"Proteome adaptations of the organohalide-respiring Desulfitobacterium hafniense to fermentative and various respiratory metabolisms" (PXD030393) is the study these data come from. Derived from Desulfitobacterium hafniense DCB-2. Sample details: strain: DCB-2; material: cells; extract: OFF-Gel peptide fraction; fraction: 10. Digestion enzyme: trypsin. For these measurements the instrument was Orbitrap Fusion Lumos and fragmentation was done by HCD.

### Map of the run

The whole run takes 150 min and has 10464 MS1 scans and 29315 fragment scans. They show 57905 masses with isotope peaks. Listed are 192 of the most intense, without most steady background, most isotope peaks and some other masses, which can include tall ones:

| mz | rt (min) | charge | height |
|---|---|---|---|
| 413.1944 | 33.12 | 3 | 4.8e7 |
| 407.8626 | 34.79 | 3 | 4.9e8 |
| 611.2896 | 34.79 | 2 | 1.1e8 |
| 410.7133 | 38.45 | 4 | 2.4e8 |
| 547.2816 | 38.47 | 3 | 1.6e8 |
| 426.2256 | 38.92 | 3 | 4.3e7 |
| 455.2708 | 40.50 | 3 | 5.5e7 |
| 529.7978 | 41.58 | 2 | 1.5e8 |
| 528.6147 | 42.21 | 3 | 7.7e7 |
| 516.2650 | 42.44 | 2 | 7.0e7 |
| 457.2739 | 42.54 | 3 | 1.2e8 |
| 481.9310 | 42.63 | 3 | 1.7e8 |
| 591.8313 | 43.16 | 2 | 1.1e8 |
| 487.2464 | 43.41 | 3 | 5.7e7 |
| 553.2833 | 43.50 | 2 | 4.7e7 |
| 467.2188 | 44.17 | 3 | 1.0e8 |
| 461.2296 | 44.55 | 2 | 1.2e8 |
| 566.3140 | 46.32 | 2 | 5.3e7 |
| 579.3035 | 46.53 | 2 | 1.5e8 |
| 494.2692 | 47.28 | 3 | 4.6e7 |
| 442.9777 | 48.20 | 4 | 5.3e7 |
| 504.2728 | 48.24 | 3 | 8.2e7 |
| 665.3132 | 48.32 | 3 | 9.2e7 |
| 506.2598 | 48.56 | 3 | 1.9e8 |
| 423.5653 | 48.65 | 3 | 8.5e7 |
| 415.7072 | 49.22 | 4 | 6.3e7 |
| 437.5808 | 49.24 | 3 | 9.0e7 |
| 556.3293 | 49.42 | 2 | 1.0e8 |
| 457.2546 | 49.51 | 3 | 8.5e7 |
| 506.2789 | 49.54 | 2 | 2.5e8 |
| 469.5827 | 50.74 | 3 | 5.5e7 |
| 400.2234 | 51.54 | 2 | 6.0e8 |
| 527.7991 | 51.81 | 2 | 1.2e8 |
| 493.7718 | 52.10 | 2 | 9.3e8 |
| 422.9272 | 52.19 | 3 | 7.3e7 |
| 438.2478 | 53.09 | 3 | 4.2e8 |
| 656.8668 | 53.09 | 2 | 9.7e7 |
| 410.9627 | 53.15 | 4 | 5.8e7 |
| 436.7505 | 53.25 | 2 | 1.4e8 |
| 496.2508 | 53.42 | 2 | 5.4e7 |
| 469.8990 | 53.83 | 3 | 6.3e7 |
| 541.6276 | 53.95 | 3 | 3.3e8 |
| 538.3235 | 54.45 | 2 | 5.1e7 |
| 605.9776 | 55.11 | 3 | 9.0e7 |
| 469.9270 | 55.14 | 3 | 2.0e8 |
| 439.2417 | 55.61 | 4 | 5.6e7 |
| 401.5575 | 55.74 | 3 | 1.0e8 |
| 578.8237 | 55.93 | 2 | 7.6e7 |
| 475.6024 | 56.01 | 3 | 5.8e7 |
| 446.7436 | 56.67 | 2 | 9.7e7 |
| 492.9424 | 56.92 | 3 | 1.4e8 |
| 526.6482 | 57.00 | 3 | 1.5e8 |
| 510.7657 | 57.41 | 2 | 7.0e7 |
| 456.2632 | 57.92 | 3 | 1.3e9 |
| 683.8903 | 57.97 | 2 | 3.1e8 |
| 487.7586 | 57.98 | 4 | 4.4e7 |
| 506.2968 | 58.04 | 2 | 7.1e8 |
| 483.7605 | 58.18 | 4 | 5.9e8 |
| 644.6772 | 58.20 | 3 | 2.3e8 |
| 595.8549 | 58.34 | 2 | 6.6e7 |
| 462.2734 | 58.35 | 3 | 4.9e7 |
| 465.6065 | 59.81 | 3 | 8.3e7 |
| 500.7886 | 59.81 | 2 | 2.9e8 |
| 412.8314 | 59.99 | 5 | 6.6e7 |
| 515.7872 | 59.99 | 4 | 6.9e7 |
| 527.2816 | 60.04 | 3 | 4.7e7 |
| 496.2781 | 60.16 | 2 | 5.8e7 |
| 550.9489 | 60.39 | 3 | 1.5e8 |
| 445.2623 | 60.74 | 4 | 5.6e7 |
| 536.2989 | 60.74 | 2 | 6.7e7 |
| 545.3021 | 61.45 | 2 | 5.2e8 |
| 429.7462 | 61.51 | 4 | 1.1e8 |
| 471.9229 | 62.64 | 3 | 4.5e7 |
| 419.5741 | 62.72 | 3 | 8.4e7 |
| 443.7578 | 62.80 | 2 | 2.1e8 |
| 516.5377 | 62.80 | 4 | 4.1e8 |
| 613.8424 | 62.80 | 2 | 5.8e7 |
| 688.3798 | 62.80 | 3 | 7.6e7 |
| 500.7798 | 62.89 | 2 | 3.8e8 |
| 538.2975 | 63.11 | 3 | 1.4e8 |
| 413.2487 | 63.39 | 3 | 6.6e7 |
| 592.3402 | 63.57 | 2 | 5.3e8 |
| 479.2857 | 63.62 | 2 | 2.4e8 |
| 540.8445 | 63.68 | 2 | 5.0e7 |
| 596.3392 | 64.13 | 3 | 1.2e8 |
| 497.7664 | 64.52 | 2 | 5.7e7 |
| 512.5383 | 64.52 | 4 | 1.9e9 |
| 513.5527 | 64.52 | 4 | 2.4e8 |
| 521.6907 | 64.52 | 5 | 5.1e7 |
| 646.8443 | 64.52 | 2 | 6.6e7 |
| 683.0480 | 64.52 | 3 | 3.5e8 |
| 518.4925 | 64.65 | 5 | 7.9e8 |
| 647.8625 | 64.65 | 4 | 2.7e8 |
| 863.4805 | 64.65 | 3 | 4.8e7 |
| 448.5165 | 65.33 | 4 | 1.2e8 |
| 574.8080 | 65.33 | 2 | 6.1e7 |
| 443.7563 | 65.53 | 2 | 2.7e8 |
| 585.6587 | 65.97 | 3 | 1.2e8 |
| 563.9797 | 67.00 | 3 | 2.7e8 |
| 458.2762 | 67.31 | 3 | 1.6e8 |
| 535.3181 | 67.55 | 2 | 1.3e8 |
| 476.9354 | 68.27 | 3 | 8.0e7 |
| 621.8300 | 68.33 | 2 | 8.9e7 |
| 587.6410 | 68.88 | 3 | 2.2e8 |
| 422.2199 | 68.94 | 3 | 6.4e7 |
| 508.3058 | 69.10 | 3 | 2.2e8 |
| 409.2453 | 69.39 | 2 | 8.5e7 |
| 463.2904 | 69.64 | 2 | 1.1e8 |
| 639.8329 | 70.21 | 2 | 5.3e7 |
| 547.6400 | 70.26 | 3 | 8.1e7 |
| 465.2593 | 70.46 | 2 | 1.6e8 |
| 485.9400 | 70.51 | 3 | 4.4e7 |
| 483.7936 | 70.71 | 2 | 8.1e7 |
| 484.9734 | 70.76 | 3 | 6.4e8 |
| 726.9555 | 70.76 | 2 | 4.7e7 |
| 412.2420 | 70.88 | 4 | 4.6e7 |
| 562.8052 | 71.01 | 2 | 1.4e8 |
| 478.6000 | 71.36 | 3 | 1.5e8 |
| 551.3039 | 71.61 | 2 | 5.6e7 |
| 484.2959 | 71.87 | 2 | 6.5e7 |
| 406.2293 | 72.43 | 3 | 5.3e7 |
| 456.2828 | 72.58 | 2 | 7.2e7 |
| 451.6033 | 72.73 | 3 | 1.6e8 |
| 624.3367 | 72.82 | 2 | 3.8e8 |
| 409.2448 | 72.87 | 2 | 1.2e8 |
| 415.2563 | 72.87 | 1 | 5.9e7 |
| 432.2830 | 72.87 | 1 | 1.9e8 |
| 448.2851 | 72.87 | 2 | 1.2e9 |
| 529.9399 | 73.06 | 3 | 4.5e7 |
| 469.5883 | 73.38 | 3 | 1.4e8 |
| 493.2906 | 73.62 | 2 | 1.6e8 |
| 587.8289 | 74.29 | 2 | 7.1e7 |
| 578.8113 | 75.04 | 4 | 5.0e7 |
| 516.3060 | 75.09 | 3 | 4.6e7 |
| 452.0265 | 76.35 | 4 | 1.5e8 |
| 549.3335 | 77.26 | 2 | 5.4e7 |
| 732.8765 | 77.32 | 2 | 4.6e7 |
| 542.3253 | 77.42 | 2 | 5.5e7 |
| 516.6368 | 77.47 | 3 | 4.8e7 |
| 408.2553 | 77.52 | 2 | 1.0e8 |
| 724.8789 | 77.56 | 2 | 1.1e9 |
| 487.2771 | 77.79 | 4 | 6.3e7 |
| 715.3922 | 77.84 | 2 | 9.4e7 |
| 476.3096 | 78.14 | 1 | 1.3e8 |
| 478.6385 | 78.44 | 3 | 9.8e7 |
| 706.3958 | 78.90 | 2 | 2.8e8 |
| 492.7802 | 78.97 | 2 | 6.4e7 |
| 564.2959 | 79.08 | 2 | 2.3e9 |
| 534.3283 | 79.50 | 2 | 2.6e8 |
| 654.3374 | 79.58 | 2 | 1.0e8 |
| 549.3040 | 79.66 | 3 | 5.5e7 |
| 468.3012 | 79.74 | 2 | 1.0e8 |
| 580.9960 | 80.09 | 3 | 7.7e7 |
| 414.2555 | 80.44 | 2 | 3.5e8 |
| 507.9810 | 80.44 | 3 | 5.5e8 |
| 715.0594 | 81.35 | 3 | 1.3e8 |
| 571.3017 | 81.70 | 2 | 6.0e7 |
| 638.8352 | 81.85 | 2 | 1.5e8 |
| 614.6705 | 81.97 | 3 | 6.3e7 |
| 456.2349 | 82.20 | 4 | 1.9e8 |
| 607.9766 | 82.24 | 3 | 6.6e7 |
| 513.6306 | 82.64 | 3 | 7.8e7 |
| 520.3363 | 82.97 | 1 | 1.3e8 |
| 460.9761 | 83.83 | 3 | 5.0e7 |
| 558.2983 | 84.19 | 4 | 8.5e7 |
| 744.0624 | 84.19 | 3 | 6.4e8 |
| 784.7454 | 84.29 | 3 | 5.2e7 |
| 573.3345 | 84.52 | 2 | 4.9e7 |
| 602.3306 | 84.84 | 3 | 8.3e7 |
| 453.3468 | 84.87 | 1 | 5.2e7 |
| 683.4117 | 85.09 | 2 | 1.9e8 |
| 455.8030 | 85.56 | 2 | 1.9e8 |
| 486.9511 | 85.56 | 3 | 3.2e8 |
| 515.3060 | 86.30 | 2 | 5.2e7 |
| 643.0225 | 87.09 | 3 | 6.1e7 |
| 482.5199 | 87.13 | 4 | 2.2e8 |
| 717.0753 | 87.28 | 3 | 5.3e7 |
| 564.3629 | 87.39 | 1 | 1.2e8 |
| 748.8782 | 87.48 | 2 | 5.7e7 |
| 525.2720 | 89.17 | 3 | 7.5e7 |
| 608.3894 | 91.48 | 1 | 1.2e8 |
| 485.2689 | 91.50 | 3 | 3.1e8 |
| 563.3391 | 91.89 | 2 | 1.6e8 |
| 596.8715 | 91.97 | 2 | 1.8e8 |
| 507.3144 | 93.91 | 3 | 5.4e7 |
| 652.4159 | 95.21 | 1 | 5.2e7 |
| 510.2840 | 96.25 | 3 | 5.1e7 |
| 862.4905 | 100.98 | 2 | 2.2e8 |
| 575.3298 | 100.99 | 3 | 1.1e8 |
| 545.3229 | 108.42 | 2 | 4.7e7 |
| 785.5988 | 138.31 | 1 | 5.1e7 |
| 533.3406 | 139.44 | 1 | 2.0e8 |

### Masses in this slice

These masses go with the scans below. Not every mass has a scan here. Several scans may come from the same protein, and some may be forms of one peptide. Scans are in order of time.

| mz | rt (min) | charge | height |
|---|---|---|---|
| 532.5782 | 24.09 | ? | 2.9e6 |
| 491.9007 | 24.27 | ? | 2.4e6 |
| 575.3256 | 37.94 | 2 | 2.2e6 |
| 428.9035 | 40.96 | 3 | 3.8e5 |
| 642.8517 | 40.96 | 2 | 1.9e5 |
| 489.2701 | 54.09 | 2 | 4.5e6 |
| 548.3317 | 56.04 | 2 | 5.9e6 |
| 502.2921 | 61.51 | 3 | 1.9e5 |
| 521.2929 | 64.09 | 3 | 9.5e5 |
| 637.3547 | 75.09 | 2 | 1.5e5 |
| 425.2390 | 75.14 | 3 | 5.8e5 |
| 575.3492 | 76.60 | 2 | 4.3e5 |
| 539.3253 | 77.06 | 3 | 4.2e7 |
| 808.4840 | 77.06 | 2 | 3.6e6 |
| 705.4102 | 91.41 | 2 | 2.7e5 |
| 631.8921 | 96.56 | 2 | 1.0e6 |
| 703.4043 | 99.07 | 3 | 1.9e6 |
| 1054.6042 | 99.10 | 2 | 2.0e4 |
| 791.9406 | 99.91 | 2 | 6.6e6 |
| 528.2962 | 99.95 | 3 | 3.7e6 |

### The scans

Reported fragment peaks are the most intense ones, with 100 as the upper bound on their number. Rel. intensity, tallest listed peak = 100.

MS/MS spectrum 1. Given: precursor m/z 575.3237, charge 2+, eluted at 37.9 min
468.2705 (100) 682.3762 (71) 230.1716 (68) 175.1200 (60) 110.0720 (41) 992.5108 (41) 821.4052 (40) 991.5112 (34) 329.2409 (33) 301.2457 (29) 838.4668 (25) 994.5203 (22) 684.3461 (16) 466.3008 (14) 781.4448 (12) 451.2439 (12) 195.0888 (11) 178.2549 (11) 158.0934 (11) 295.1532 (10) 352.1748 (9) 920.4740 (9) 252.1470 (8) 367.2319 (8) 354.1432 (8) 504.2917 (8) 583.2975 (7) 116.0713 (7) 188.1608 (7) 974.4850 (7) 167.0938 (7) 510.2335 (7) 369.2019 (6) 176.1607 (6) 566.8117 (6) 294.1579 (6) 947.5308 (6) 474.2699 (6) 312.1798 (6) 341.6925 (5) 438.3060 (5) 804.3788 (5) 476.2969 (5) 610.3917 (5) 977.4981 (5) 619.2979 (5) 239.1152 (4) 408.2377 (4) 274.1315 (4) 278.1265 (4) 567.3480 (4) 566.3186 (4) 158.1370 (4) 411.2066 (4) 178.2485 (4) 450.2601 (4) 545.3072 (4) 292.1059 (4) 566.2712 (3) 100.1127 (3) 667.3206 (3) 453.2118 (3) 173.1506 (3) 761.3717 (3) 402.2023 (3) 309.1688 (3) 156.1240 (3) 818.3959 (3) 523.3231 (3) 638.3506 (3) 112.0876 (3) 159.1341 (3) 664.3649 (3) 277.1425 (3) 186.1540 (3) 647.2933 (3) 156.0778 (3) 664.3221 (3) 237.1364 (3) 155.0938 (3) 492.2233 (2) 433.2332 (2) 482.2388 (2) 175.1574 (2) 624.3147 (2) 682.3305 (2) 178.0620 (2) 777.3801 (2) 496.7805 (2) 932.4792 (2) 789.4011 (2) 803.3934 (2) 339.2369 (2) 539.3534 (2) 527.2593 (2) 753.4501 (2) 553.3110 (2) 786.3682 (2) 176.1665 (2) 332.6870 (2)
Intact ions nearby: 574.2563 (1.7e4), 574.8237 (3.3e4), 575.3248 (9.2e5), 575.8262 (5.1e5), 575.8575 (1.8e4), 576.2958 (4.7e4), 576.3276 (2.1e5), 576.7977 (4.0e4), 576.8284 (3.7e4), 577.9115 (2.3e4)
Labelled peaks: {"175.1200": "y1 +R", "312.1798": "y2 +H", "369.2019": "y3 +G", "468.2705": "y4 +V", "583.2975": "y5 +D", "684.3461": "y6 +T", "821.4052": "y7 +H", "411.2066": "y7^2", "329.2409": "b1 +(+229.16)-V", "466.3008": "b2 +H", "567.3480": "b3 +T", "682.3762": "b4 +D", "341.6925": "b4^2", "781.4448": "b5 +V", "838.4668": "b6 +G", "158.0934": "y1-17", "295.1532": "y2-17", "352.1748": "y3-17", "450.2601": "y4-18", "451.2439": "y4-17", "566.2712": "y5-17", "667.3206": "y6-17", "803.3934": "y7-18", "804.3788": "y7-17", "402.2023": "y7-18^2", "664.3649": "b4-18", "332.6870": "b4-18^2", "301.2457": "a1", "438.3060": "a2", "539.3534": "a3", "753.4501": "a5", "566.3186": "precursor-18^2", "566.8117": "precursor-17^2", "167.0938": "int(GH-28)", "195.0888": "int(GH)", "239.1152": "int(HT)", "294.1579": "int(VGH)", "354.1432": "int(HTD)", "453.2118": "int(HTDV)", "110.0720": "immonium H", "112.0876": "immonium R-17", "230.1716": "whole tag"}
Proposed sequence: (+229.16)-VHTDVGHR, near certain, 99%
Protein: GTP diphosphokinase (Dhaf_3609, B8FQT9)

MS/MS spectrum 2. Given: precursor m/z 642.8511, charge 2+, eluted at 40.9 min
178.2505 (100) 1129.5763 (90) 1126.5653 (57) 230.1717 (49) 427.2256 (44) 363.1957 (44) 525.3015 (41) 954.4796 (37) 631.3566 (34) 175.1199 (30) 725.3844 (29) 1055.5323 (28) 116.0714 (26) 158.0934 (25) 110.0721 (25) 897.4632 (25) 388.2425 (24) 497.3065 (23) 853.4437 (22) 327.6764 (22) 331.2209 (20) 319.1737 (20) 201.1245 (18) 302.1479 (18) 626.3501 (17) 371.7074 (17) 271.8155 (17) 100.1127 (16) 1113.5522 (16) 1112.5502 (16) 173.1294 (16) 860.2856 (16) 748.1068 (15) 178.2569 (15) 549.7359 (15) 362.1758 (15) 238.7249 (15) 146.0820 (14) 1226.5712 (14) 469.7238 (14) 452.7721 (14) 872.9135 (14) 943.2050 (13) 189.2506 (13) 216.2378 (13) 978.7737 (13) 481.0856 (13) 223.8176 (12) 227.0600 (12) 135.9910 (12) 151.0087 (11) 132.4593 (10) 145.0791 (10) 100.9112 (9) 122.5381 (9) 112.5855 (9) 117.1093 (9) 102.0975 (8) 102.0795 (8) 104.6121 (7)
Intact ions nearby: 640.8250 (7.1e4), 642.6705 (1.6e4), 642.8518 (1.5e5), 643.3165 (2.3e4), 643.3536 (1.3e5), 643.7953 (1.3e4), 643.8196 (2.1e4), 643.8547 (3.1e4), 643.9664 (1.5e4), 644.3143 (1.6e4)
Labelled peaks: {"175.1199": "y1 +R", "319.1737": "y3 +SG", "631.3566": "y6 +AQL", "897.4632": "y8 +HE", "954.4796": "y9 +G", "331.2209": "b1 +(+229.16)-T", "388.2425": "b2 +G", "525.3015": "b3 +H", "725.3844": "b5 +EA", "363.1957": "b5^2", "853.4437": "b6 +Q", "427.2256": "b6^2", "158.0934": "y1-17", "302.1479": "y3-17", "497.3065": "a3", "110.0721": "immonium H", "230.1717": "whole tag"}
Proposed sequence: (+229.16)-TGHEAQLSGR, near certain, 99%
Protein: EamA domain-containing protein (Dhaf_2039, B8FRT8)

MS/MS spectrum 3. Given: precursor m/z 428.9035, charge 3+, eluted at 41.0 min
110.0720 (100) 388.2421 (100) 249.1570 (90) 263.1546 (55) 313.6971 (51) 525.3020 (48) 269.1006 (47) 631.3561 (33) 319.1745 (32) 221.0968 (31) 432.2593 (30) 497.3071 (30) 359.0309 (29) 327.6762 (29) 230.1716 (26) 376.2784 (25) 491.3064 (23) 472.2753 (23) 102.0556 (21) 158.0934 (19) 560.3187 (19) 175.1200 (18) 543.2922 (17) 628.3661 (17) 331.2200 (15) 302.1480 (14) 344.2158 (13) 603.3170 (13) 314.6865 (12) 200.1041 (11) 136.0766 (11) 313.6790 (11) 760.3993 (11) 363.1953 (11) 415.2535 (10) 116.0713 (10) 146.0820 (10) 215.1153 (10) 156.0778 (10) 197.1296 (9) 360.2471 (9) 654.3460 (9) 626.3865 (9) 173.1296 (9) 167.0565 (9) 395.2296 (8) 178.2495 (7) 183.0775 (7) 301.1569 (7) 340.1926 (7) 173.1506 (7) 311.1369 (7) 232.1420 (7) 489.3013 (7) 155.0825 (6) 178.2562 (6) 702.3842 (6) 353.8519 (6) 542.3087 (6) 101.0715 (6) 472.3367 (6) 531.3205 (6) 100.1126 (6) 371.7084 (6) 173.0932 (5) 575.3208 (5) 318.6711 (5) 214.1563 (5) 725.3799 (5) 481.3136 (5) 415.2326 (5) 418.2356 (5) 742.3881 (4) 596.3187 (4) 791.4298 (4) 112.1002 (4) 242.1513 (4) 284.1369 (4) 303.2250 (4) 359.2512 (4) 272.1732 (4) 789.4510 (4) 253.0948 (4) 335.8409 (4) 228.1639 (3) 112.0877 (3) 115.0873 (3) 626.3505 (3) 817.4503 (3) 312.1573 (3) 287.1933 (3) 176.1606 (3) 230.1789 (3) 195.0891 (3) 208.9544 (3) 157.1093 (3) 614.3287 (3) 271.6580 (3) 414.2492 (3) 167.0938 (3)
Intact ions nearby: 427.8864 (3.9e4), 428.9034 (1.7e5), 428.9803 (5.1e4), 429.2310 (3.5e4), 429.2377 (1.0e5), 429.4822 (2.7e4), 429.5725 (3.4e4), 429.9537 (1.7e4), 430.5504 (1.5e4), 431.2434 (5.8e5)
Same neutral mass as scan 2, in a different charge state and at about the same time. Shared peaks include scan 2's b1, b2, b3, b5, b5^2, y1, y3 and y6.
Labelled peaks: {"175.1200": "y1 +R", "232.1420": "y2 +G", "319.1745": "y3 +S", "432.2593": "y4 +L", "560.3187": "y5 +Q", "631.3561": "y6 +A", "760.3993": "y7 +E", "331.2200": "b1 +(+229.16)-T", "388.2421": "b2 +G", "525.3020": "b3 +H", "263.1546": "b3^2", "654.3460": "b4 +E", "327.6762": "b4^2", "725.3799": "b5 +A", "363.1953": "b5^2", "157.1093": "y1-18", "158.0934": "y1-17", "215.1153": "y2-17", "302.1480": "y3-17", "414.2492": "y4-18", "415.2326": "y4-17", "542.3087": "y5-18", "543.2922": "y5-17", "271.6580": "y5-18^2", "614.3287": "y6-17", "742.3881": "y7-18", "318.6711": "b4-18^2", "303.2250": "a1", "360.2471": "a2", "497.3071": "a3", "626.3505": "a4", "167.0938": "int(GH-28)", "195.0891": "int(GH)", "200.1041": "int(AQ)", "214.1563": "int(QL-28)", "242.1513": "int(QL)", "101.0715": "immonium Q", "102.0556": "immonium E", "110.0720": "immonium H", "112.0877": "immonium R-17", "230.1716": "whole tag"}
Proposed sequence: (+229.16)-TGHEAQLSGR, near certain, 99%
Protein: EamA domain-containing protein (Dhaf_2039, B8FRT8)

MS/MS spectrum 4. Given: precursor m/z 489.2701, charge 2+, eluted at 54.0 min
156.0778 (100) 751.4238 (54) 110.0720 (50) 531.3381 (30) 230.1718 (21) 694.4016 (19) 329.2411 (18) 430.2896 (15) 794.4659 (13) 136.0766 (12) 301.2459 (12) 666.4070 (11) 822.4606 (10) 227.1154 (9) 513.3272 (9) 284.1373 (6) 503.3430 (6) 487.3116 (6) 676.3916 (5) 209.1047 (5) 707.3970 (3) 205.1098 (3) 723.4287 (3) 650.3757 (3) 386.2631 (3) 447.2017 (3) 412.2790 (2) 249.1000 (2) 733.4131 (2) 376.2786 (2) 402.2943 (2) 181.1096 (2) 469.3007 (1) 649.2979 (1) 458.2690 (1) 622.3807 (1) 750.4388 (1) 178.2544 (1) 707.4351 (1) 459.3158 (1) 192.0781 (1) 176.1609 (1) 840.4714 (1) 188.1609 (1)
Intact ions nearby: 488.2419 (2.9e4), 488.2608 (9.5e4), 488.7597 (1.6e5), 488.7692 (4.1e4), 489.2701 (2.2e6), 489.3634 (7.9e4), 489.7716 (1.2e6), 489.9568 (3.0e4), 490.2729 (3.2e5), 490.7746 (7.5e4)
Labelled peaks: {"156.0778": "y1 +H", "227.1154": "y2 +A", "284.1373": "y3 +G", "447.2017": "y4 +Y", "649.2979": "y6 +TT", "329.2411": "b1 +(+229.16)-V", "430.2896": "b2 +T", "531.3381": "b3 +T", "694.4016": "b4 +Y", "751.4238": "b5 +G", "822.4606": "b6 +A", "209.1047": "y2-18", "412.2790": "b2-18", "513.3272": "b3-18", "676.3916": "b4-18", "733.4131": "b5-18", "301.2459": "a1", "402.2943": "a2", "503.3430": "a3", "666.4070": "a4", "723.4287": "a5", "794.4659": "a6", "110.0720": "immonium H", "136.0766": "immonium Y", "230.1718": "whole tag"}
Proposed sequence: (+229.16)-VTTYGAH, near certain, 99%
Protein: 4Fe-4S ferredoxin-type domain-containing protein (Dhaf_2910, B8FYL0)

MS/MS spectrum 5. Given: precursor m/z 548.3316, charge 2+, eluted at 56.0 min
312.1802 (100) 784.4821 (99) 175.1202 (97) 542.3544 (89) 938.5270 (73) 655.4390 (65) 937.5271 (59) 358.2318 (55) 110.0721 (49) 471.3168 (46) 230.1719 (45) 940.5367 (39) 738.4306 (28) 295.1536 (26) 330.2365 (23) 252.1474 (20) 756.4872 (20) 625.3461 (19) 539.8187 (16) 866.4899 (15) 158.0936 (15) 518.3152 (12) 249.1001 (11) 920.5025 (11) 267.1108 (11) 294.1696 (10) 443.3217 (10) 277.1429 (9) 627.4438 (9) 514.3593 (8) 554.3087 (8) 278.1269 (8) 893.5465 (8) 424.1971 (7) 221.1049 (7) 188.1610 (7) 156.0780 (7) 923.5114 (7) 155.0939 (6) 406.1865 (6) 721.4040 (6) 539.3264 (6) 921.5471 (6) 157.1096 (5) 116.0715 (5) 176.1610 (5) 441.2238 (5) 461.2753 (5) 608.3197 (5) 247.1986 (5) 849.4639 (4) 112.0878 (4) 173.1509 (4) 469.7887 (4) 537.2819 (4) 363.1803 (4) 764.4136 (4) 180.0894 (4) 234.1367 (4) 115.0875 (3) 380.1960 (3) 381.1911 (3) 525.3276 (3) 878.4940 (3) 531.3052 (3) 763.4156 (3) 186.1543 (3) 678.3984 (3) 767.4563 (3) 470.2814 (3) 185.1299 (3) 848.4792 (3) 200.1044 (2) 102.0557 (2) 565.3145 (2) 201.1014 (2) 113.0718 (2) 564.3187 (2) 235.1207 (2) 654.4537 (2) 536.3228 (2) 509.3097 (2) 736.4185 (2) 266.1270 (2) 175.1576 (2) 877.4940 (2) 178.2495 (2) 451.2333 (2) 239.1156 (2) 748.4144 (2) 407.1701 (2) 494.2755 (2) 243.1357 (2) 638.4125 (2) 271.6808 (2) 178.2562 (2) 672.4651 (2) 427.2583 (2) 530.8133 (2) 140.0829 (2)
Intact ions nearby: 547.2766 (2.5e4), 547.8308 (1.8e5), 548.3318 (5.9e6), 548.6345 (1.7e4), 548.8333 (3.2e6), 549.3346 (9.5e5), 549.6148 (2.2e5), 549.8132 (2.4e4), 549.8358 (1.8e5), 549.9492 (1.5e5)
Labelled peaks: {"175.1202": "y1 +R", "312.1802": "y2 +H", "441.2238": "y3 +E", "554.3087": "y4 +L", "625.3461": "y5 +A", "738.4306": "y6 +L", "358.2318": "b1 +(+229.16)-Q", "471.3168": "b2 +L", "542.3544": "b3 +A", "655.4390": "b4 +L", "784.4821": "b5 +E", "921.5471": "b6 +H", "461.2753": "b6^2", "157.1096": "y1-18", "158.0936": "y1-17", "294.1696": "y2-18", "295.1536": "y2-17", "424.1971": "y3-17", "537.2819": "y4-17", "608.3197": "y5-17", "721.4040": "y6-17", "525.3276": "b3-17", "638.4125": "b4-17", "767.4563": "b5-17", "330.2365": "a1", "443.3217": "a2", "514.3593": "a3", "627.4438": "a4", "756.4872": "a5", "893.5465": "a6", "539.3264": "precursor-18^2", "539.8187": "precursor-17^2", "185.1299": "int(LA)", "239.1156": "int(EH-28)", "243.1357": "int(LE)", "249.1001": "int(EH-18)", "267.1108": "int(EH)", "380.1960": "int(LEH)", "427.2583": "int(LALE)", "451.2333": "int(ALEH)", "102.0557": "immonium E", "110.0721": "immonium H", "112.0878": "immonium R-17", "230.1719": "whole tag"}
Proposed sequence: (+229.16)-QLALEHR, near certain, 99%
Protein: Serine hydroxymethyltransferase (glyA, B8FZ69)

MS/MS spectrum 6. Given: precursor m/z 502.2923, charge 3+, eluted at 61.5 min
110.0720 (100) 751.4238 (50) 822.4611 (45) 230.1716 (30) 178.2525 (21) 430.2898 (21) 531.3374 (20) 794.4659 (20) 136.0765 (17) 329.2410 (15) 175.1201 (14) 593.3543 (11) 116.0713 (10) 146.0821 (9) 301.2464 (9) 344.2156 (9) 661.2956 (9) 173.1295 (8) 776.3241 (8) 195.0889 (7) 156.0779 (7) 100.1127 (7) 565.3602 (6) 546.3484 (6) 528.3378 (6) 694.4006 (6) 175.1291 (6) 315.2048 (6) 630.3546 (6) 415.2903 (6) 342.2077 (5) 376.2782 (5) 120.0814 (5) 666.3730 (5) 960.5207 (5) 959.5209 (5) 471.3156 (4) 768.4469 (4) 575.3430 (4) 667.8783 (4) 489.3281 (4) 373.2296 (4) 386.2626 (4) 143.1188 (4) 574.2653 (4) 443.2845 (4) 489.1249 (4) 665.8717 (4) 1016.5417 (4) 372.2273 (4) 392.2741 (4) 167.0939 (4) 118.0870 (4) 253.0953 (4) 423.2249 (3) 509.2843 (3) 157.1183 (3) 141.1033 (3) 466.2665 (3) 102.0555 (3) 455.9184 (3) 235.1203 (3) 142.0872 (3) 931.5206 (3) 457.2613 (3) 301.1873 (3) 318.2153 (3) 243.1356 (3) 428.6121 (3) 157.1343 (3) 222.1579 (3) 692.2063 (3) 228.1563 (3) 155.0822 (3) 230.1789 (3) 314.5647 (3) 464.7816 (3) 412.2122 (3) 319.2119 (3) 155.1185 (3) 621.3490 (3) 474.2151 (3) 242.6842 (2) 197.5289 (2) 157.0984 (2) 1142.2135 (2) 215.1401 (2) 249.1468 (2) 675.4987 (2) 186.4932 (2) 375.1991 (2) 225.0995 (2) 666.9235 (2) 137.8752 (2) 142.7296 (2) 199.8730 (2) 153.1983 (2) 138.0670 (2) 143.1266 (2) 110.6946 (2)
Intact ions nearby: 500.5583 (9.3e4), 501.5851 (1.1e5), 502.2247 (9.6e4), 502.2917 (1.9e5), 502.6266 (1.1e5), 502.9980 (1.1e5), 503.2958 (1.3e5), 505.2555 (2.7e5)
Against scan 4, this peptide measures about 527.33 Da heavier. Recurring here: scan 4's b1, b2, b3, b4, b5 and b6.
Labelled peaks: {"376.2782": "y1 +K(+229.16)", "489.3281": "y2 +P(+15.99)", "546.3484": "y3 +G", "342.2077": "y4^2 +H", "329.2410": "b1 +(+229.16)-V", "430.2898": "b2 +T", "531.3374": "b3 +T", "694.4006": "b4 +Y", "751.4238": "b5 +G", "822.4611": "b6 +A", "959.5209": "b7 +H", "1016.5417": "b8 +G", "471.3156": "y2-18", "528.3378": "y3-18", "301.2464": "a1", "794.4659": "a6", "931.5206": "a7", "167.0939": "int(HG-28)", "195.0889": "int(HG)", "110.0720": "immonium H", "136.0765": "immonium Y", "230.1716": "whole tag", "960.5207": "b7 isotope"}
Proposed sequence: (+229.16)-VTTYGAHGP(+15.99)K(+229.16), very likely, 90%
Protein: 4Fe-4S ferredoxin-type domain-containing protein (Dhaf_2910, B8FYL0)

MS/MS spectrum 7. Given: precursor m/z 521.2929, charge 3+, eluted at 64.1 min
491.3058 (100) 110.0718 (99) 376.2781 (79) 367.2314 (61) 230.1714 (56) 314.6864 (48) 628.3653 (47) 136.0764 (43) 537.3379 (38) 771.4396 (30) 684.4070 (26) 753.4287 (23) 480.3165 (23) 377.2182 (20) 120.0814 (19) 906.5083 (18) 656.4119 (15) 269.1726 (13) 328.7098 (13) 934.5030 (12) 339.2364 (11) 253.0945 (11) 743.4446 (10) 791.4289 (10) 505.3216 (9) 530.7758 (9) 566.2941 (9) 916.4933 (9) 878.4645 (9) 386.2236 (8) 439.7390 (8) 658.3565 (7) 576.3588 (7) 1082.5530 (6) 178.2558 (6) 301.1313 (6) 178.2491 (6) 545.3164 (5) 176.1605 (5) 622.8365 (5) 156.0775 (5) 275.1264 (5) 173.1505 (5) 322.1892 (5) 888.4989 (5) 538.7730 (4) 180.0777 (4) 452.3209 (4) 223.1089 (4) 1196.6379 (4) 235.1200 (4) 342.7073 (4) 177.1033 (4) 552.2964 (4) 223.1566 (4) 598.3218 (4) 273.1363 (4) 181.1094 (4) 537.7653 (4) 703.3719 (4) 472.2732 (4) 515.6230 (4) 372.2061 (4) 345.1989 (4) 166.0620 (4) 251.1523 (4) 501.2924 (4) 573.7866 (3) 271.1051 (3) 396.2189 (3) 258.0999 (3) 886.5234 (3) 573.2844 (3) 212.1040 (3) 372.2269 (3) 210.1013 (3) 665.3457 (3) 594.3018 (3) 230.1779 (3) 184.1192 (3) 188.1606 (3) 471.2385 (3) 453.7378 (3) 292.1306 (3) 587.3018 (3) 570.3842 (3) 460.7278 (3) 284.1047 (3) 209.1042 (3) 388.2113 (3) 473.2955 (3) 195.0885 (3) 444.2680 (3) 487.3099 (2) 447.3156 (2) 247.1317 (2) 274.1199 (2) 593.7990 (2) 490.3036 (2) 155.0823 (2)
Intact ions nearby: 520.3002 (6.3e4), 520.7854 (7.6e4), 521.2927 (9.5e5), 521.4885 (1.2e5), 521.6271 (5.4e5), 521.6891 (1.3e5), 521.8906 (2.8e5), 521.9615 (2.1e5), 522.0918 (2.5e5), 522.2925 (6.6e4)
Labelled peaks: {"376.2781": "y1 +K(+229.16)", "491.3058": "y2 +D", "628.3653": "y3 +H", "314.6864": "y3^2", "791.4289": "y4 +Y", "396.2189": "y4^2", "878.4645": "y5 +S", "439.7390": "y5^2", "1082.5530": "y7 +GF", "598.3218": "y8^2 +I", "367.2314": "b1 +(+229.16)-H", "184.1192": "b1^2", "480.3165": "b2 +I", "537.3379": "b3 +G", "269.1726": "b3^2", "684.4070": "b4 +F", "342.7073": "b4^2", "771.4396": "b5 +S", "386.2236": "b5^2", "934.5030": "b6 +Y", "593.7990": "b8^2 +HD", "473.2955": "y2-18", "753.4287": "b5-18", "377.2182": "b5-18^2", "916.4933": "b6-18", "339.2364": "a1", "452.3209": "a2", "656.4119": "a4", "743.4446": "a5", "906.5083": "a6", "253.0945": "int(HD)", "273.1363": "int(YH-28)", "274.1199": "int(GFS-18)", "292.1306": "int(GFS)", "301.1313": "int(YH)", "110.0718": "immonium H", "120.0814": "immonium F", "136.0764": "immonium Y", "230.1714": "whole tag", "594.3018": "b8^2 isotope"}
Proposed sequence: (+229.16)-HIGFSYHDK(+229.16), near certain, 99%
Protein: Aldo/keto reductase (Dhaf_2587, B8FVA5)

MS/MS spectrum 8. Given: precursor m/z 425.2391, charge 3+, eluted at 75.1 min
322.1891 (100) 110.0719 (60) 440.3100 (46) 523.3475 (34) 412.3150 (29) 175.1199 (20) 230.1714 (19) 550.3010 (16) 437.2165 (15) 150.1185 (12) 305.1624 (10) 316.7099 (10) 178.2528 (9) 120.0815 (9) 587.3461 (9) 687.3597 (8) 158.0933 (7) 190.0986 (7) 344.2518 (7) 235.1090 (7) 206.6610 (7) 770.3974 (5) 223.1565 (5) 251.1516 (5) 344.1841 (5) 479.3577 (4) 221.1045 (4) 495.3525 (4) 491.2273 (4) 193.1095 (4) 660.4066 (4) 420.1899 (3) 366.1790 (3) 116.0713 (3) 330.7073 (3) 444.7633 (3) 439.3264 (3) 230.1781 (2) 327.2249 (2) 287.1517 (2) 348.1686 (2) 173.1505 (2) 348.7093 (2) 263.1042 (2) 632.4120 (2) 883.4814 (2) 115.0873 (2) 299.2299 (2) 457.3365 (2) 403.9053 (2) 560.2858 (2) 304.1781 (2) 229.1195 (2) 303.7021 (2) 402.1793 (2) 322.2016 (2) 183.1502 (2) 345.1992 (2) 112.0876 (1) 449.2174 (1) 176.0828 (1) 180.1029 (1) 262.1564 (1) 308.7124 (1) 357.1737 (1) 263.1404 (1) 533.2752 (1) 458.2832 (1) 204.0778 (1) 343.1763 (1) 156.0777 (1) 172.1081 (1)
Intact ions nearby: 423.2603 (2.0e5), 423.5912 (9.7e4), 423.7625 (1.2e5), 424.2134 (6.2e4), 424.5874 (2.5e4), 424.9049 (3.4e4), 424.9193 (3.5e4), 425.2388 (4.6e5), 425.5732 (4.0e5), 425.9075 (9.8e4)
Labelled peaks: {"175.1199": "y1 +R", "322.1891": "y2 +F", "437.2165": "y3 +D", "550.3010": "y4 +L", "687.3597": "y5 +H", "344.1841": "y5^2", "327.2249": "b1 +(+229.16)-P", "440.3100": "b2 +I", "587.3461": "b3 +M(+15.99)", "158.0933": "y1-17", "304.1781": "y2-18", "305.1624": "y2-17", "420.1899": "y3-17", "533.2752": "y4-17", "770.3974": "y6-64", "883.4814": "y7-64", "523.3475": "b3-64", "660.4066": "b4-64", "299.2299": "a1", "412.3150": "a2", "403.9053": "precursor-64^3", "223.1565": "int(HL-28)", "229.1195": "int(LD)", "235.1090": "int(DF-28)", "251.1516": "int(HL)", "263.1042": "int(DF)", "366.1790": "int(HLD)", "110.0719": "immonium H", "112.0876": "immonium R-17", "120.0815": "immonium F", "230.1714": "whole tag"}
Proposed sequence: (+229.16)-PIM(+15.99)HLDFR, near certain, 99%
Protein: Nicotinate-nucleotide--dimethylbenzimidazole phosphoribosyltransferase (cobT, B8G2F3)

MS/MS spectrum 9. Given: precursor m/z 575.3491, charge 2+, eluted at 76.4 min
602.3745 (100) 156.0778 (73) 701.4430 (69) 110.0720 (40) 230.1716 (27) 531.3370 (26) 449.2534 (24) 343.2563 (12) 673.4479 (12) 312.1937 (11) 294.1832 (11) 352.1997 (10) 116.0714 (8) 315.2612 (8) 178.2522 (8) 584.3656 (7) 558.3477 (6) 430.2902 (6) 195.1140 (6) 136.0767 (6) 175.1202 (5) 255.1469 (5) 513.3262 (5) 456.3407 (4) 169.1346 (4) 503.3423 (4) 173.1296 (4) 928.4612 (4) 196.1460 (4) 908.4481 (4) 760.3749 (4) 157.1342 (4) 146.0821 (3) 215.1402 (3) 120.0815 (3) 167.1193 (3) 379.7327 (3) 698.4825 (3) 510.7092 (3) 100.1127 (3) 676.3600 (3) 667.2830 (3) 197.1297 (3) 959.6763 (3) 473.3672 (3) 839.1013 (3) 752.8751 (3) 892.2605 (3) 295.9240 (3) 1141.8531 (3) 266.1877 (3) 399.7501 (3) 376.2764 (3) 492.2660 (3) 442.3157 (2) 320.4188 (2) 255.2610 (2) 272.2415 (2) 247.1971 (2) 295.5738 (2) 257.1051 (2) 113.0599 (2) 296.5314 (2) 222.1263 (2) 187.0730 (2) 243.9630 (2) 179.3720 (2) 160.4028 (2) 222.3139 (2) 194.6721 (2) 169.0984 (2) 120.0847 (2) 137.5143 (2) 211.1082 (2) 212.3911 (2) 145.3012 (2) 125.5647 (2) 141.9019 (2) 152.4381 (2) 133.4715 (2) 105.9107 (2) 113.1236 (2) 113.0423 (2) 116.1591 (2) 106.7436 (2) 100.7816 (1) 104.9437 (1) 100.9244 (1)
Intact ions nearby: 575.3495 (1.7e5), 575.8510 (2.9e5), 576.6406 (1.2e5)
Labelled peaks: {"156.0778": "y1 +H", "255.1469": "y2 +V", "352.1997": "y3 +P", "449.2534": "y4 +P", "343.2563": "b1 +(+229.16)-L", "430.2902": "b2 +S", "531.3370": "b3 +T", "602.3745": "b4 +A", "701.4430": "b5 +V", "513.3262": "b3-18", "584.3656": "b4-18", "315.2612": "a1", "503.3423": "a3", "673.4479": "a5", "167.1193": "int(PP-28)", "169.1346": "int(VP-28)", "195.1140": "int(PP)", "197.1297": "int(VP)", "294.1832": "int(VPP)", "110.0720": "immonium H", "230.1716": "whole tag"}
Proposed sequence: (+229.16)-LSTAVPPVH, near certain, 99%
Protein: 4Fe-4S ferredoxin-type domain-containing protein (Dhaf_2910, B8FYL0)

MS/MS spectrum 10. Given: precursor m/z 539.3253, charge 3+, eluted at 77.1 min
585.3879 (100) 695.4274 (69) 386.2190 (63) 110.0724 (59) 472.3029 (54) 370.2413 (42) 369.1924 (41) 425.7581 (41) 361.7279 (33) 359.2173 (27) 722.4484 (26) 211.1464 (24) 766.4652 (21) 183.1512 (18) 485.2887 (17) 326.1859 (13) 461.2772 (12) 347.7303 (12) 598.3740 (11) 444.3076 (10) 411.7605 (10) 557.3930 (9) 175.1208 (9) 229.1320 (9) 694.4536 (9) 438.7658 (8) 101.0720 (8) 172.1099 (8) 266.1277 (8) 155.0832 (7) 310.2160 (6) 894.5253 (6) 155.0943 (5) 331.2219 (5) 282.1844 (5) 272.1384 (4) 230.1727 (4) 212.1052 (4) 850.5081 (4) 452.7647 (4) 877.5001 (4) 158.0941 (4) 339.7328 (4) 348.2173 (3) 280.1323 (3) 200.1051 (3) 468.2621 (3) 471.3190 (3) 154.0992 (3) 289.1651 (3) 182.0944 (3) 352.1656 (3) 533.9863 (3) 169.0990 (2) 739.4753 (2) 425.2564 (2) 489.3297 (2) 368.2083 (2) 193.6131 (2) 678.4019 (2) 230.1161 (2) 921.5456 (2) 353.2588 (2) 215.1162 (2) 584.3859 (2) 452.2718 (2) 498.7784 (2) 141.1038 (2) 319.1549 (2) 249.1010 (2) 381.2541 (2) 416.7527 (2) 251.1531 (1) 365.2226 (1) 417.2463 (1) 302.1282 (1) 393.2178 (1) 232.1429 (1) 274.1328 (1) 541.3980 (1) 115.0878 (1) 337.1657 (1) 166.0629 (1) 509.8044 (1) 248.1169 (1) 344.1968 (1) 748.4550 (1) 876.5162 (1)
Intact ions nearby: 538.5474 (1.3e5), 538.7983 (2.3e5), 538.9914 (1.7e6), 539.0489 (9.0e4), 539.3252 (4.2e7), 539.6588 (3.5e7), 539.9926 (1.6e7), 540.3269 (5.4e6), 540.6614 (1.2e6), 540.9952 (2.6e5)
Labelled peaks: {"175.1208": "y1 +R", "232.1429": "y2 +G", "289.1651": "y3 +G", "386.2190": "y4 +P", "193.6131": "y4^2", "485.2887": "y5 +V", "598.3740": "y6 +L", "695.4274": "y7 +P", "348.2173": "y7^2", "766.4652": "y8 +A", "894.5253": "y9 +Q", "359.2173": "b1 +(+229.16)-E", "472.3029": "b2 +I", "585.3879": "b3 +L", "722.4484": "b4 +H", "361.7279": "b4^2", "850.5081": "b5 +Q", "425.7581": "b5^2", "921.5456": "b6 +A", "461.2772": "b6^2", "509.8044": "b7^2 +P", "158.0941": "y1-17", "215.1162": "y2-17", "272.1384": "y3-17", "368.2083": "y4-18", "369.1924": "y4-17", "468.2621": "y5-17", "678.4019": "y7-17", "877.5001": "y9-17", "416.7527": "b5-18^2", "417.2463": "b5-17^2", "452.2718": "b6-18^2", "452.7647": "b6-17^2", "331.2219": "a1", "444.3076": "a2", "557.3930": "a3", "694.4536": "a4", "141.1038": "int(AP-28)", "155.0832": "int(PG)", "169.0990": "int(AP)", "172.1099": "int(QA-28)", "183.1512": "int(PL-28)", "200.1051": "int(QA)", "211.1464": "int(PL)", "212.1052": "int(PGG)", "251.1531": "int(LH)", "266.1277": "int(HQ)", "282.1844": "int(APL)", "310.2160": "int(PLV)", "337.1657": "int(HQA)", "381.2541": "int(APLV)", "101.0720": "immonium Q", "110.0724": "immonium H", "230.1727": "whole tag"}
Proposed sequence: (+229.16)-EILHQAPLVPGGR, near certain, 99%
Protein: Precorrin-6y C5,15-methyltransferase (Decarboxylating), CbiE subunit (Dhaf_1296, B8G234)

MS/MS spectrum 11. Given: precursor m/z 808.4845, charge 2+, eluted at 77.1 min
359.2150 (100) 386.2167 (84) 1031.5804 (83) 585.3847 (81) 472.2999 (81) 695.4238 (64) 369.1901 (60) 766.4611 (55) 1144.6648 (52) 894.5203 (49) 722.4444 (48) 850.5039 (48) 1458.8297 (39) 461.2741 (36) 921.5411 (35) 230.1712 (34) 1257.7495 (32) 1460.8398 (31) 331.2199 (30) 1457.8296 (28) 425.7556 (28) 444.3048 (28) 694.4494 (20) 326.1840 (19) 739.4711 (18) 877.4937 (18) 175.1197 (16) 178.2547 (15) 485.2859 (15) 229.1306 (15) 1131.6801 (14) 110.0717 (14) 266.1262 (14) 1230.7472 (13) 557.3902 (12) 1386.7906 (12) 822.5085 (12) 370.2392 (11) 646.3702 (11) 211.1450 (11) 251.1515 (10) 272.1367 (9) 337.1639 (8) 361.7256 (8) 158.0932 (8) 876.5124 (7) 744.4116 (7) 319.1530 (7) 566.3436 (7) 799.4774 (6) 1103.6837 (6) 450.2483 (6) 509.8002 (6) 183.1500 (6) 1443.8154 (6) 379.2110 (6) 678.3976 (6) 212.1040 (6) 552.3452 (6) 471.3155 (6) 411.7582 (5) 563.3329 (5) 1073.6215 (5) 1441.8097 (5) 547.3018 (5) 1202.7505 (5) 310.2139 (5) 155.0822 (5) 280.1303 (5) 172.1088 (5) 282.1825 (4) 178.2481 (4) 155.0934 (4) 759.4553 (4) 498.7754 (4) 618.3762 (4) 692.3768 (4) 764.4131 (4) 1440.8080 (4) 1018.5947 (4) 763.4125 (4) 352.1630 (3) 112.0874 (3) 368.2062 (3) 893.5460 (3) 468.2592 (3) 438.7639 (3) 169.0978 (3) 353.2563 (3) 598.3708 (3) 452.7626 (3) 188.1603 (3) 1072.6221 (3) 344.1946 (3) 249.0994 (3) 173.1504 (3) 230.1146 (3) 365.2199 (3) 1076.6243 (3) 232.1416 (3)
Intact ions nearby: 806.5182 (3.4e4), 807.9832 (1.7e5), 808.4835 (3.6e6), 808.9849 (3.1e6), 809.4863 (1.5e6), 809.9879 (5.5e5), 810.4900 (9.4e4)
The same neutral mass as scan 10, at another charge and at about the same time. Recurring here: that scan's y1, y2, y4, y5, y6, y7, y8 and y9.
Labelled peaks: {"175.1197": "y1 +R", "232.1416": "y2 +G", "386.2167": "y4 +PG", "485.2859": "y5 +V", "598.3708": "y6 +L", "695.4238": "y7 +P", "766.4611": "y8 +A", "894.5203": "y9 +Q", "1031.5804": "y10 +H", "1144.6648": "y11 +L", "1257.7495": "y12 +I", "359.2150": "b1 +(+229.16)-E", "472.2999": "b2 +I", "585.3847": "b3 +L", "722.4444": "b4 +H", "850.5039": "b5 +Q", "921.5411": "b6 +A", "461.2741": "b6^2", "1018.5947": "b7 +P", "509.8002": "b7^2", "1131.6801": "b8 +L", "566.3436": "b8^2", "1230.7472": "b9 +V", "158.0932": "y1-17", "272.1367": "y3-17", "368.2062": "y4-18", "369.1901": "y4-17", "468.2592": "y5-17", "678.3976": "y7-17", "877.4937": "y9-17", "452.7626": "b6-17^2", "331.2199": "a1", "444.3048": "a2", "557.3902": "a3", "694.4494": "a4", "822.5085": "a5", "893.5460": "a6", "1103.6837": "a8", "1202.7505": "a9", "799.4774": "precursor-18^2", "155.0822": "int(PG)", "169.0978": "int(AP)", "183.1500": "int(PL-28)", "211.1450": "int(PL)", "212.1040": "int(PGG)", "251.1515": "int(LH)", "266.1262": "int(HQ)", "282.1825": "int(APL)", "310.2139": "int(PLV)", "337.1639": "int(HQA)", "379.2110": "int(LHQ)", "450.2483": "int(LHQA)", "110.0717": "immonium H", "112.0874": "immonium R-17", "230.1712": "whole tag"}
Proposed sequence: (+229.16)-EILHQAPLVPGGR, near certain, 99%
Protein: Precorrin-6y C5,15-methyltransferase (Decarboxylating), CbiE subunit (Dhaf_1296, B8G234)

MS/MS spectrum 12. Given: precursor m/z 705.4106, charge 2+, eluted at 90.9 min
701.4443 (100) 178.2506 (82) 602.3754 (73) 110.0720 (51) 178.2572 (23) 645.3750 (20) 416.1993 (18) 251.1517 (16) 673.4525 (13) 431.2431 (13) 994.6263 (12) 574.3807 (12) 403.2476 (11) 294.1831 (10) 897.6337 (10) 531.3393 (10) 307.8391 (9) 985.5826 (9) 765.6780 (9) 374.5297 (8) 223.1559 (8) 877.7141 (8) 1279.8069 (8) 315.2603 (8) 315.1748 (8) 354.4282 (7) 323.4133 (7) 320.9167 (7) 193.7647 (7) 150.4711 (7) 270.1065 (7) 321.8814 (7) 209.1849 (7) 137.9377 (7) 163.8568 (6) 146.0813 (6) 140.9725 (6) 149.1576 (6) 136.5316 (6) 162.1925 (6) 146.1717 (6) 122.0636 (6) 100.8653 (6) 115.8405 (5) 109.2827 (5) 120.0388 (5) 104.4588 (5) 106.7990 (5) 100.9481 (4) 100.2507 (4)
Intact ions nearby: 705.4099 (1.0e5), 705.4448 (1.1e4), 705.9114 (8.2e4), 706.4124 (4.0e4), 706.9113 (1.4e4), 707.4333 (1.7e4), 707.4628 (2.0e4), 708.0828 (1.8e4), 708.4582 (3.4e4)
Labelled peaks: -
Proposed sequence: unknown

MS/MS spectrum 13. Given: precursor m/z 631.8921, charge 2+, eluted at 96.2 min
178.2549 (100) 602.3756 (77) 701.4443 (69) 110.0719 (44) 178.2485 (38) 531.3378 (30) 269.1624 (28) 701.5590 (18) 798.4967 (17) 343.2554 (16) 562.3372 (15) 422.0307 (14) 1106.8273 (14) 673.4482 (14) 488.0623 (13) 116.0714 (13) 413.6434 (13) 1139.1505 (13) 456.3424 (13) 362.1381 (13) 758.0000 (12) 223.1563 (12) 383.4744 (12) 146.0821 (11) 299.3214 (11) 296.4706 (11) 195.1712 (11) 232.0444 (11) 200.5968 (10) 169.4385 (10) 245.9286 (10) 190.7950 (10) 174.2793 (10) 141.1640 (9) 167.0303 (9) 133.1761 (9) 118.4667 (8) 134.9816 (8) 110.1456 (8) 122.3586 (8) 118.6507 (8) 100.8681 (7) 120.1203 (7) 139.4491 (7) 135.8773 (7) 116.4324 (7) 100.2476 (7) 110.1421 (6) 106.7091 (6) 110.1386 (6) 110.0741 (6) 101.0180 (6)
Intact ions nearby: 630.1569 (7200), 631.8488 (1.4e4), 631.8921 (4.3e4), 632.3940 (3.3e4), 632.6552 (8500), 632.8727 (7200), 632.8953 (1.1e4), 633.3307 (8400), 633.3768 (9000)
Against scan 9, the neutral mass is about 113.09 Da heavier. Recurring here: that scan's b1, b3, b4 and b5. Moved by the same mass: that scan's y1 to 269.1624 (y2 here), y4 to 562.3372 (y5 here).
Labelled peaks: {"269.1624": "y2 +HL", "562.3372": "y5 +PPV", "343.2554": "b1 +(+229.16)-L", "531.3378": "b3 +ST", "602.3756": "b4 +A", "701.4443": "b5 +V", "798.4967": "b6 +P", "673.4482": "a5", "110.0719": "immonium H"}
Proposed sequence: (+229.16)-LSTAVPPVHL, near certain, 99%
Protein: 4Fe-4S ferredoxin-type domain-containing protein (Dhaf_2910, B8FYL0)

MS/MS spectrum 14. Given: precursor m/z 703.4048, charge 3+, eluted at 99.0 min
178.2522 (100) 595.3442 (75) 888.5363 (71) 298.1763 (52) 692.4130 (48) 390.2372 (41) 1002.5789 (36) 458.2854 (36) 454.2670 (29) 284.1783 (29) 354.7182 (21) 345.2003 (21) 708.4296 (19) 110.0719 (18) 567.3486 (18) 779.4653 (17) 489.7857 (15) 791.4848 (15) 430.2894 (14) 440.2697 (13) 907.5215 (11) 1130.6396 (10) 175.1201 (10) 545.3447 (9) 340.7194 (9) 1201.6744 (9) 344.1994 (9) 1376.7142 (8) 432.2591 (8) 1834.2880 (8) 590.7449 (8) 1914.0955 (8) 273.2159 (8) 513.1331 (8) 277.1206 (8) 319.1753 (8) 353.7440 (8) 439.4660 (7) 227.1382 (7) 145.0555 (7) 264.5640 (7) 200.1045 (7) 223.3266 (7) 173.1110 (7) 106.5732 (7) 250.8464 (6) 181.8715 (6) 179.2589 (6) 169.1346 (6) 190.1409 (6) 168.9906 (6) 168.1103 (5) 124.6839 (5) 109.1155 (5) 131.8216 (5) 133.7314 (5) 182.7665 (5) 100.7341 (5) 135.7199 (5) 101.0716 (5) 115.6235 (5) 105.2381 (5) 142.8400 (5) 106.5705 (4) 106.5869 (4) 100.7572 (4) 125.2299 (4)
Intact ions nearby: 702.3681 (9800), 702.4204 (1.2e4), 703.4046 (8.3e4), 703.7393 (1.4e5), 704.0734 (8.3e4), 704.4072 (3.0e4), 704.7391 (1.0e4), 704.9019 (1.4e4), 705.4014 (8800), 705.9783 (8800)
Labelled peaks: {"175.1201": "y1 +R", "319.1753": "y3 +SG", "432.2591": "y4 +L", "545.3447": "y5 +I", "692.4130": "y6 +F", "791.4848": "y7 +V", "888.5363": "y8 +P", "1002.5789": "y9 +N", "1130.6396": "y10 +Q", "1201.6744": "y11 +A", "345.2003": "b1 +(+229.16)-D", "458.2854": "b2 +I", "595.3442": "b3 +H", "298.1763": "b3^2", "708.4296": "b4 +L", "354.7182": "b4^2", "779.4653": "b5 +A", "390.2372": "b5^2", "907.5215": "b6 +Q", "454.2670": "b6^2", "489.7857": "b7^2 +A", "440.2697": "b2-18", "430.2894": "a2", "567.3486": "a3", "200.1045": "int(AQ)", "344.1994": "int(PVF)", "101.0716": "immonium Q", "110.0719": "immonium H"}
Proposed sequence: (+229.16)-DIHLAQAQNPVFILSGR, near certain, 99%
Protein: Precorrin-6y C5,15-methyltransferase (Decarboxylating), CbiE subunit (Dhaf_1296, B8G234)

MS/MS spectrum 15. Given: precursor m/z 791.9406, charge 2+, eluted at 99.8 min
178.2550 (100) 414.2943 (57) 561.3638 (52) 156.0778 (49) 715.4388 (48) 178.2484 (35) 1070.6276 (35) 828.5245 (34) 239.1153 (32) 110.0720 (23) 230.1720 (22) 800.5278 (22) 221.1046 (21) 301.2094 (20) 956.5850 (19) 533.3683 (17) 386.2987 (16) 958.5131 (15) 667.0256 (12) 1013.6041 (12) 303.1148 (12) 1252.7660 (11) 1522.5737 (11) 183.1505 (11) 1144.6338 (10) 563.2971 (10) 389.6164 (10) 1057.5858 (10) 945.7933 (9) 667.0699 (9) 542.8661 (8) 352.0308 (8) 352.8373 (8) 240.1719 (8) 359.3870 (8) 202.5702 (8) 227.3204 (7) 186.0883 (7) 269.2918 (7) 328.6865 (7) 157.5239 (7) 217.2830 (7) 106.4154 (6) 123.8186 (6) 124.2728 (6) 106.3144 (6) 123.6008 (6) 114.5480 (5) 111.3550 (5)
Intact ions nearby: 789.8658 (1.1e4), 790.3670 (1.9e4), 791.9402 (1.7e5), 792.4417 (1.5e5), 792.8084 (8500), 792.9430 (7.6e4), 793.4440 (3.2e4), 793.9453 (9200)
Labelled peaks: {"156.0778": "y1 +H", "303.1148": "y2 +M(+15.99)", "301.2094": "b1 +(+229.16)-A", "414.2943": "b2 +I", "561.3638": "b3 +F", "715.4388": "b5 +PG", "828.5245": "b6 +I", "956.5850": "b7 +Q", "1013.6041": "b8 +G", "1070.6276": "b9 +G", "239.1153": "y2-64", "563.2971": "y6-64", "958.5131": "y10-64", "386.2987": "a2", "533.3683": "a3", "800.5278": "a6", "186.0883": "int(QG)", "110.0720": "immonium H", "230.1720": "whole tag"}
Proposed sequence: (+229.16)-AIFPGIQGGPLM(+15.99)H, near certain, 98%
Protein: Serine hydroxymethyltransferase (glyA, B8FZ69)

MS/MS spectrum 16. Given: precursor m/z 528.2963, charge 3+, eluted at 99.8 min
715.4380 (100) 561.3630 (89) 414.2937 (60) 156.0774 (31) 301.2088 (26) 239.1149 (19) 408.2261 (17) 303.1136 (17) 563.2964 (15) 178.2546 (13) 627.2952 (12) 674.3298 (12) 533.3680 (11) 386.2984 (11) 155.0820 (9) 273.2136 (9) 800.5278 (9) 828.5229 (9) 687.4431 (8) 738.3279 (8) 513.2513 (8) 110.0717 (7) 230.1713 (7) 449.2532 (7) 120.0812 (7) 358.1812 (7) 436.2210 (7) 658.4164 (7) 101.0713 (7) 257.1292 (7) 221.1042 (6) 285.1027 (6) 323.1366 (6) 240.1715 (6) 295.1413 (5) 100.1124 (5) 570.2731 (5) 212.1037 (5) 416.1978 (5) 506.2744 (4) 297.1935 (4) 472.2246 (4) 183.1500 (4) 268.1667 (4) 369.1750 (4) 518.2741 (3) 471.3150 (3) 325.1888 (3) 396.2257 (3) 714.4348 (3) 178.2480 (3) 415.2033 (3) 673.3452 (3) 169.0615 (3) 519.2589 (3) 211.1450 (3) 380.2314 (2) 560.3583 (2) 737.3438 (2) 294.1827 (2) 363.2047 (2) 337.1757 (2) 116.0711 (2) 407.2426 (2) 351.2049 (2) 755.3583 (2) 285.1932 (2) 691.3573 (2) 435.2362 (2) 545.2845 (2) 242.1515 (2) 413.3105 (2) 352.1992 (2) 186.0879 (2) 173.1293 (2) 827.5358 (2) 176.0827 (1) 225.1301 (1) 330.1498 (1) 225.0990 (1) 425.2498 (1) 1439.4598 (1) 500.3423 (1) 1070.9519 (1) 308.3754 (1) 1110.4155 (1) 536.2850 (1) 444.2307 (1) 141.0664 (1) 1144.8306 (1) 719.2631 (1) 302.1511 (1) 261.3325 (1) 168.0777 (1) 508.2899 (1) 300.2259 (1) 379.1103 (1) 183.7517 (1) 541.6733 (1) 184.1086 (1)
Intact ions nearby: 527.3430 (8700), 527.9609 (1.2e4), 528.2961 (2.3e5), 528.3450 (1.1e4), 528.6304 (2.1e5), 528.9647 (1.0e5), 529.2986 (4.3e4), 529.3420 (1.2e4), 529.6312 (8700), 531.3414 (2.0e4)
Same neutral mass as scan 15, at another charge and at about the same time. The peaks in common include that scan's b1, b2, b3, b5, b6, y1 and y2.
Labelled peaks: {"156.0774": "y1 +H", "303.1136": "y2 +M(+15.99)", "416.1978": "y3 +L", "513.2513": "y4 +P", "257.1292": "y4^2", "570.2731": "y5 +G", "627.2952": "y6 +G", "755.3583": "y7 +Q", "301.2088": "b1 +(+229.16)-A", "414.2937": "b2 +I", "561.3630": "b3 +F", "658.4164": "b4 +P", "715.4380": "b5 +G", "828.5229": "b6 +I", "239.1149": "y2-64", "285.1027": "y2-18", "352.1992": "y3-64", "449.2532": "y4-64", "225.1301": "y4-64^2", "506.2744": "y5-64", "563.2964": "y6-64", "691.3573": "y7-64", "738.3279": "y7-17", "273.2136": "a1", "386.2984": "a2", "533.3680": "a3", "687.4431": "a5", "800.5278": "a6", "155.0820": "int(PG)", "183.1500": "int(PL-28)", "186.0879": "int(QG)", "211.1450": "int(PL)", "212.1037": "int(GGP)", "242.1515": "int(IQ)", "268.1667": "int(PGI)", "302.1511": "int(FPG)", "325.1888": "int(GGPL)", "358.1812": "int(PLM(+15.99))", "396.2257": "int(PGIQ)", "415.2033": "int(GPLM(+15.99))", "101.0713": "immonium Q", "110.0717": "immonium H", "120.0812": "immonium F", "230.1713": "whole tag"}
Proposed sequence: (+229.16)-AIFPGIQGGPLM(+15.99)H, near certain, 99%
Protein: Serine hydroxymethyltransferase (glyA, B8FZ69)

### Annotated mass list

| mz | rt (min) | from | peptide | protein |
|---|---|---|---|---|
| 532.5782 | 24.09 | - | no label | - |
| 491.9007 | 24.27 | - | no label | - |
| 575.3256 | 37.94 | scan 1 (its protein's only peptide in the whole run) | (+229.16)-VHTDVGHR | GTP diphosphokinase (B8FQT9) (rests on one peptide) |
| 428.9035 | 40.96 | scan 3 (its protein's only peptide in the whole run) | (+229.16)-TGHEAQLSGR | EamA domain-containing protein (B8FRT8) (rests on one peptide) |
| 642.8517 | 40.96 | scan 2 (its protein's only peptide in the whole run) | (+229.16)-TGHEAQLSGR | EamA domain-containing protein (B8FRT8) (rests on one peptide) |
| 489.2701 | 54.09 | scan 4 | (+229.16)-VTTYGAH | 4Fe-4S ferredoxin-type domain-containing protein (B8FYL0) |
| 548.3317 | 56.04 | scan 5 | (+229.16)-QLALEHR | glyA |
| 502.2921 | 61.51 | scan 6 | (+229.16)-VTTYGAHGP(+15.99)K(+229.16) | 4Fe-4S ferredoxin-type domain-containing protein (B8FYL0) |
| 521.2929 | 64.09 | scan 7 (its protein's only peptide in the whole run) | (+229.16)-HIGFSYHDK(+229.16) | Aldo/keto reductase (B8FVA5) (rests on one peptide) |
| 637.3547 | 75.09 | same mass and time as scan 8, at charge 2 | (+229.16)-PIM(+15.99)HLDFR | cobT |
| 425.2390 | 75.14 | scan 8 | (+229.16)-PIM(+15.99)HLDFR | cobT |
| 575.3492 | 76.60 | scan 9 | (+229.16)-LSTAVPPVH | 4Fe-4S ferredoxin-type domain-containing protein (B8FYL0) |
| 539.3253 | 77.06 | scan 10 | (+229.16)-EILHQAPLVPGGR | Precorrin-6y C5,15-methyltransferase (Decarboxylating), CbiE subunit (B8G234) |
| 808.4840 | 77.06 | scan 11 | (+229.16)-EILHQAPLVPGGR | Precorrin-6y C5,15-methyltransferase (Decarboxylating), CbiE subunit (B8G234) |
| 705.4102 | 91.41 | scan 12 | no label | - |
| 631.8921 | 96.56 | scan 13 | (+229.16)-LSTAVPPVHL | 4Fe-4S ferredoxin-type domain-containing protein (B8FYL0) |
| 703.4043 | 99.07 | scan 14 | (+229.16)-DIHLAQAQNPVFILSGR | Precorrin-6y C5,15-methyltransferase (Decarboxylating), CbiE subunit (B8G234) |
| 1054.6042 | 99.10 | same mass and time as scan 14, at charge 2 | (+229.16)-DIHLAQAQNPVFILSGR | Precorrin-6y C5,15-methyltransferase (Decarboxylating), CbiE subunit (B8G234) |
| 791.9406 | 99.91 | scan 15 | (+229.16)-AIFPGIQGGPLM(+15.99)H | glyA |
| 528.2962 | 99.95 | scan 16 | (+229.16)-AIFPGIQGGPLM(+15.99)H | glyA |

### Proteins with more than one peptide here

- Scans 4, 6, 9 and 13: 4 peptides of 4Fe-4S ferredoxin-type domain-containing protein (Dhaf_2910, B8FYL0). These scans cover residues 223-232 and 281-290 of its 400 residues.
- Scans 5, 15 and 16: 2 peptides of Serine hydroxymethyltransferase (glyA, B8FZ69). These scans cover residues 161-167 and 253-265 of its 417 residues.
- Scans 10, 11 and 14: 2 peptides of Precorrin-6y C5,15-methyltransferase (Decarboxylating), CbiE subunit (Dhaf_1296, B8G234). These scans cover residues 383-395 and 436-452 of its 455 residues.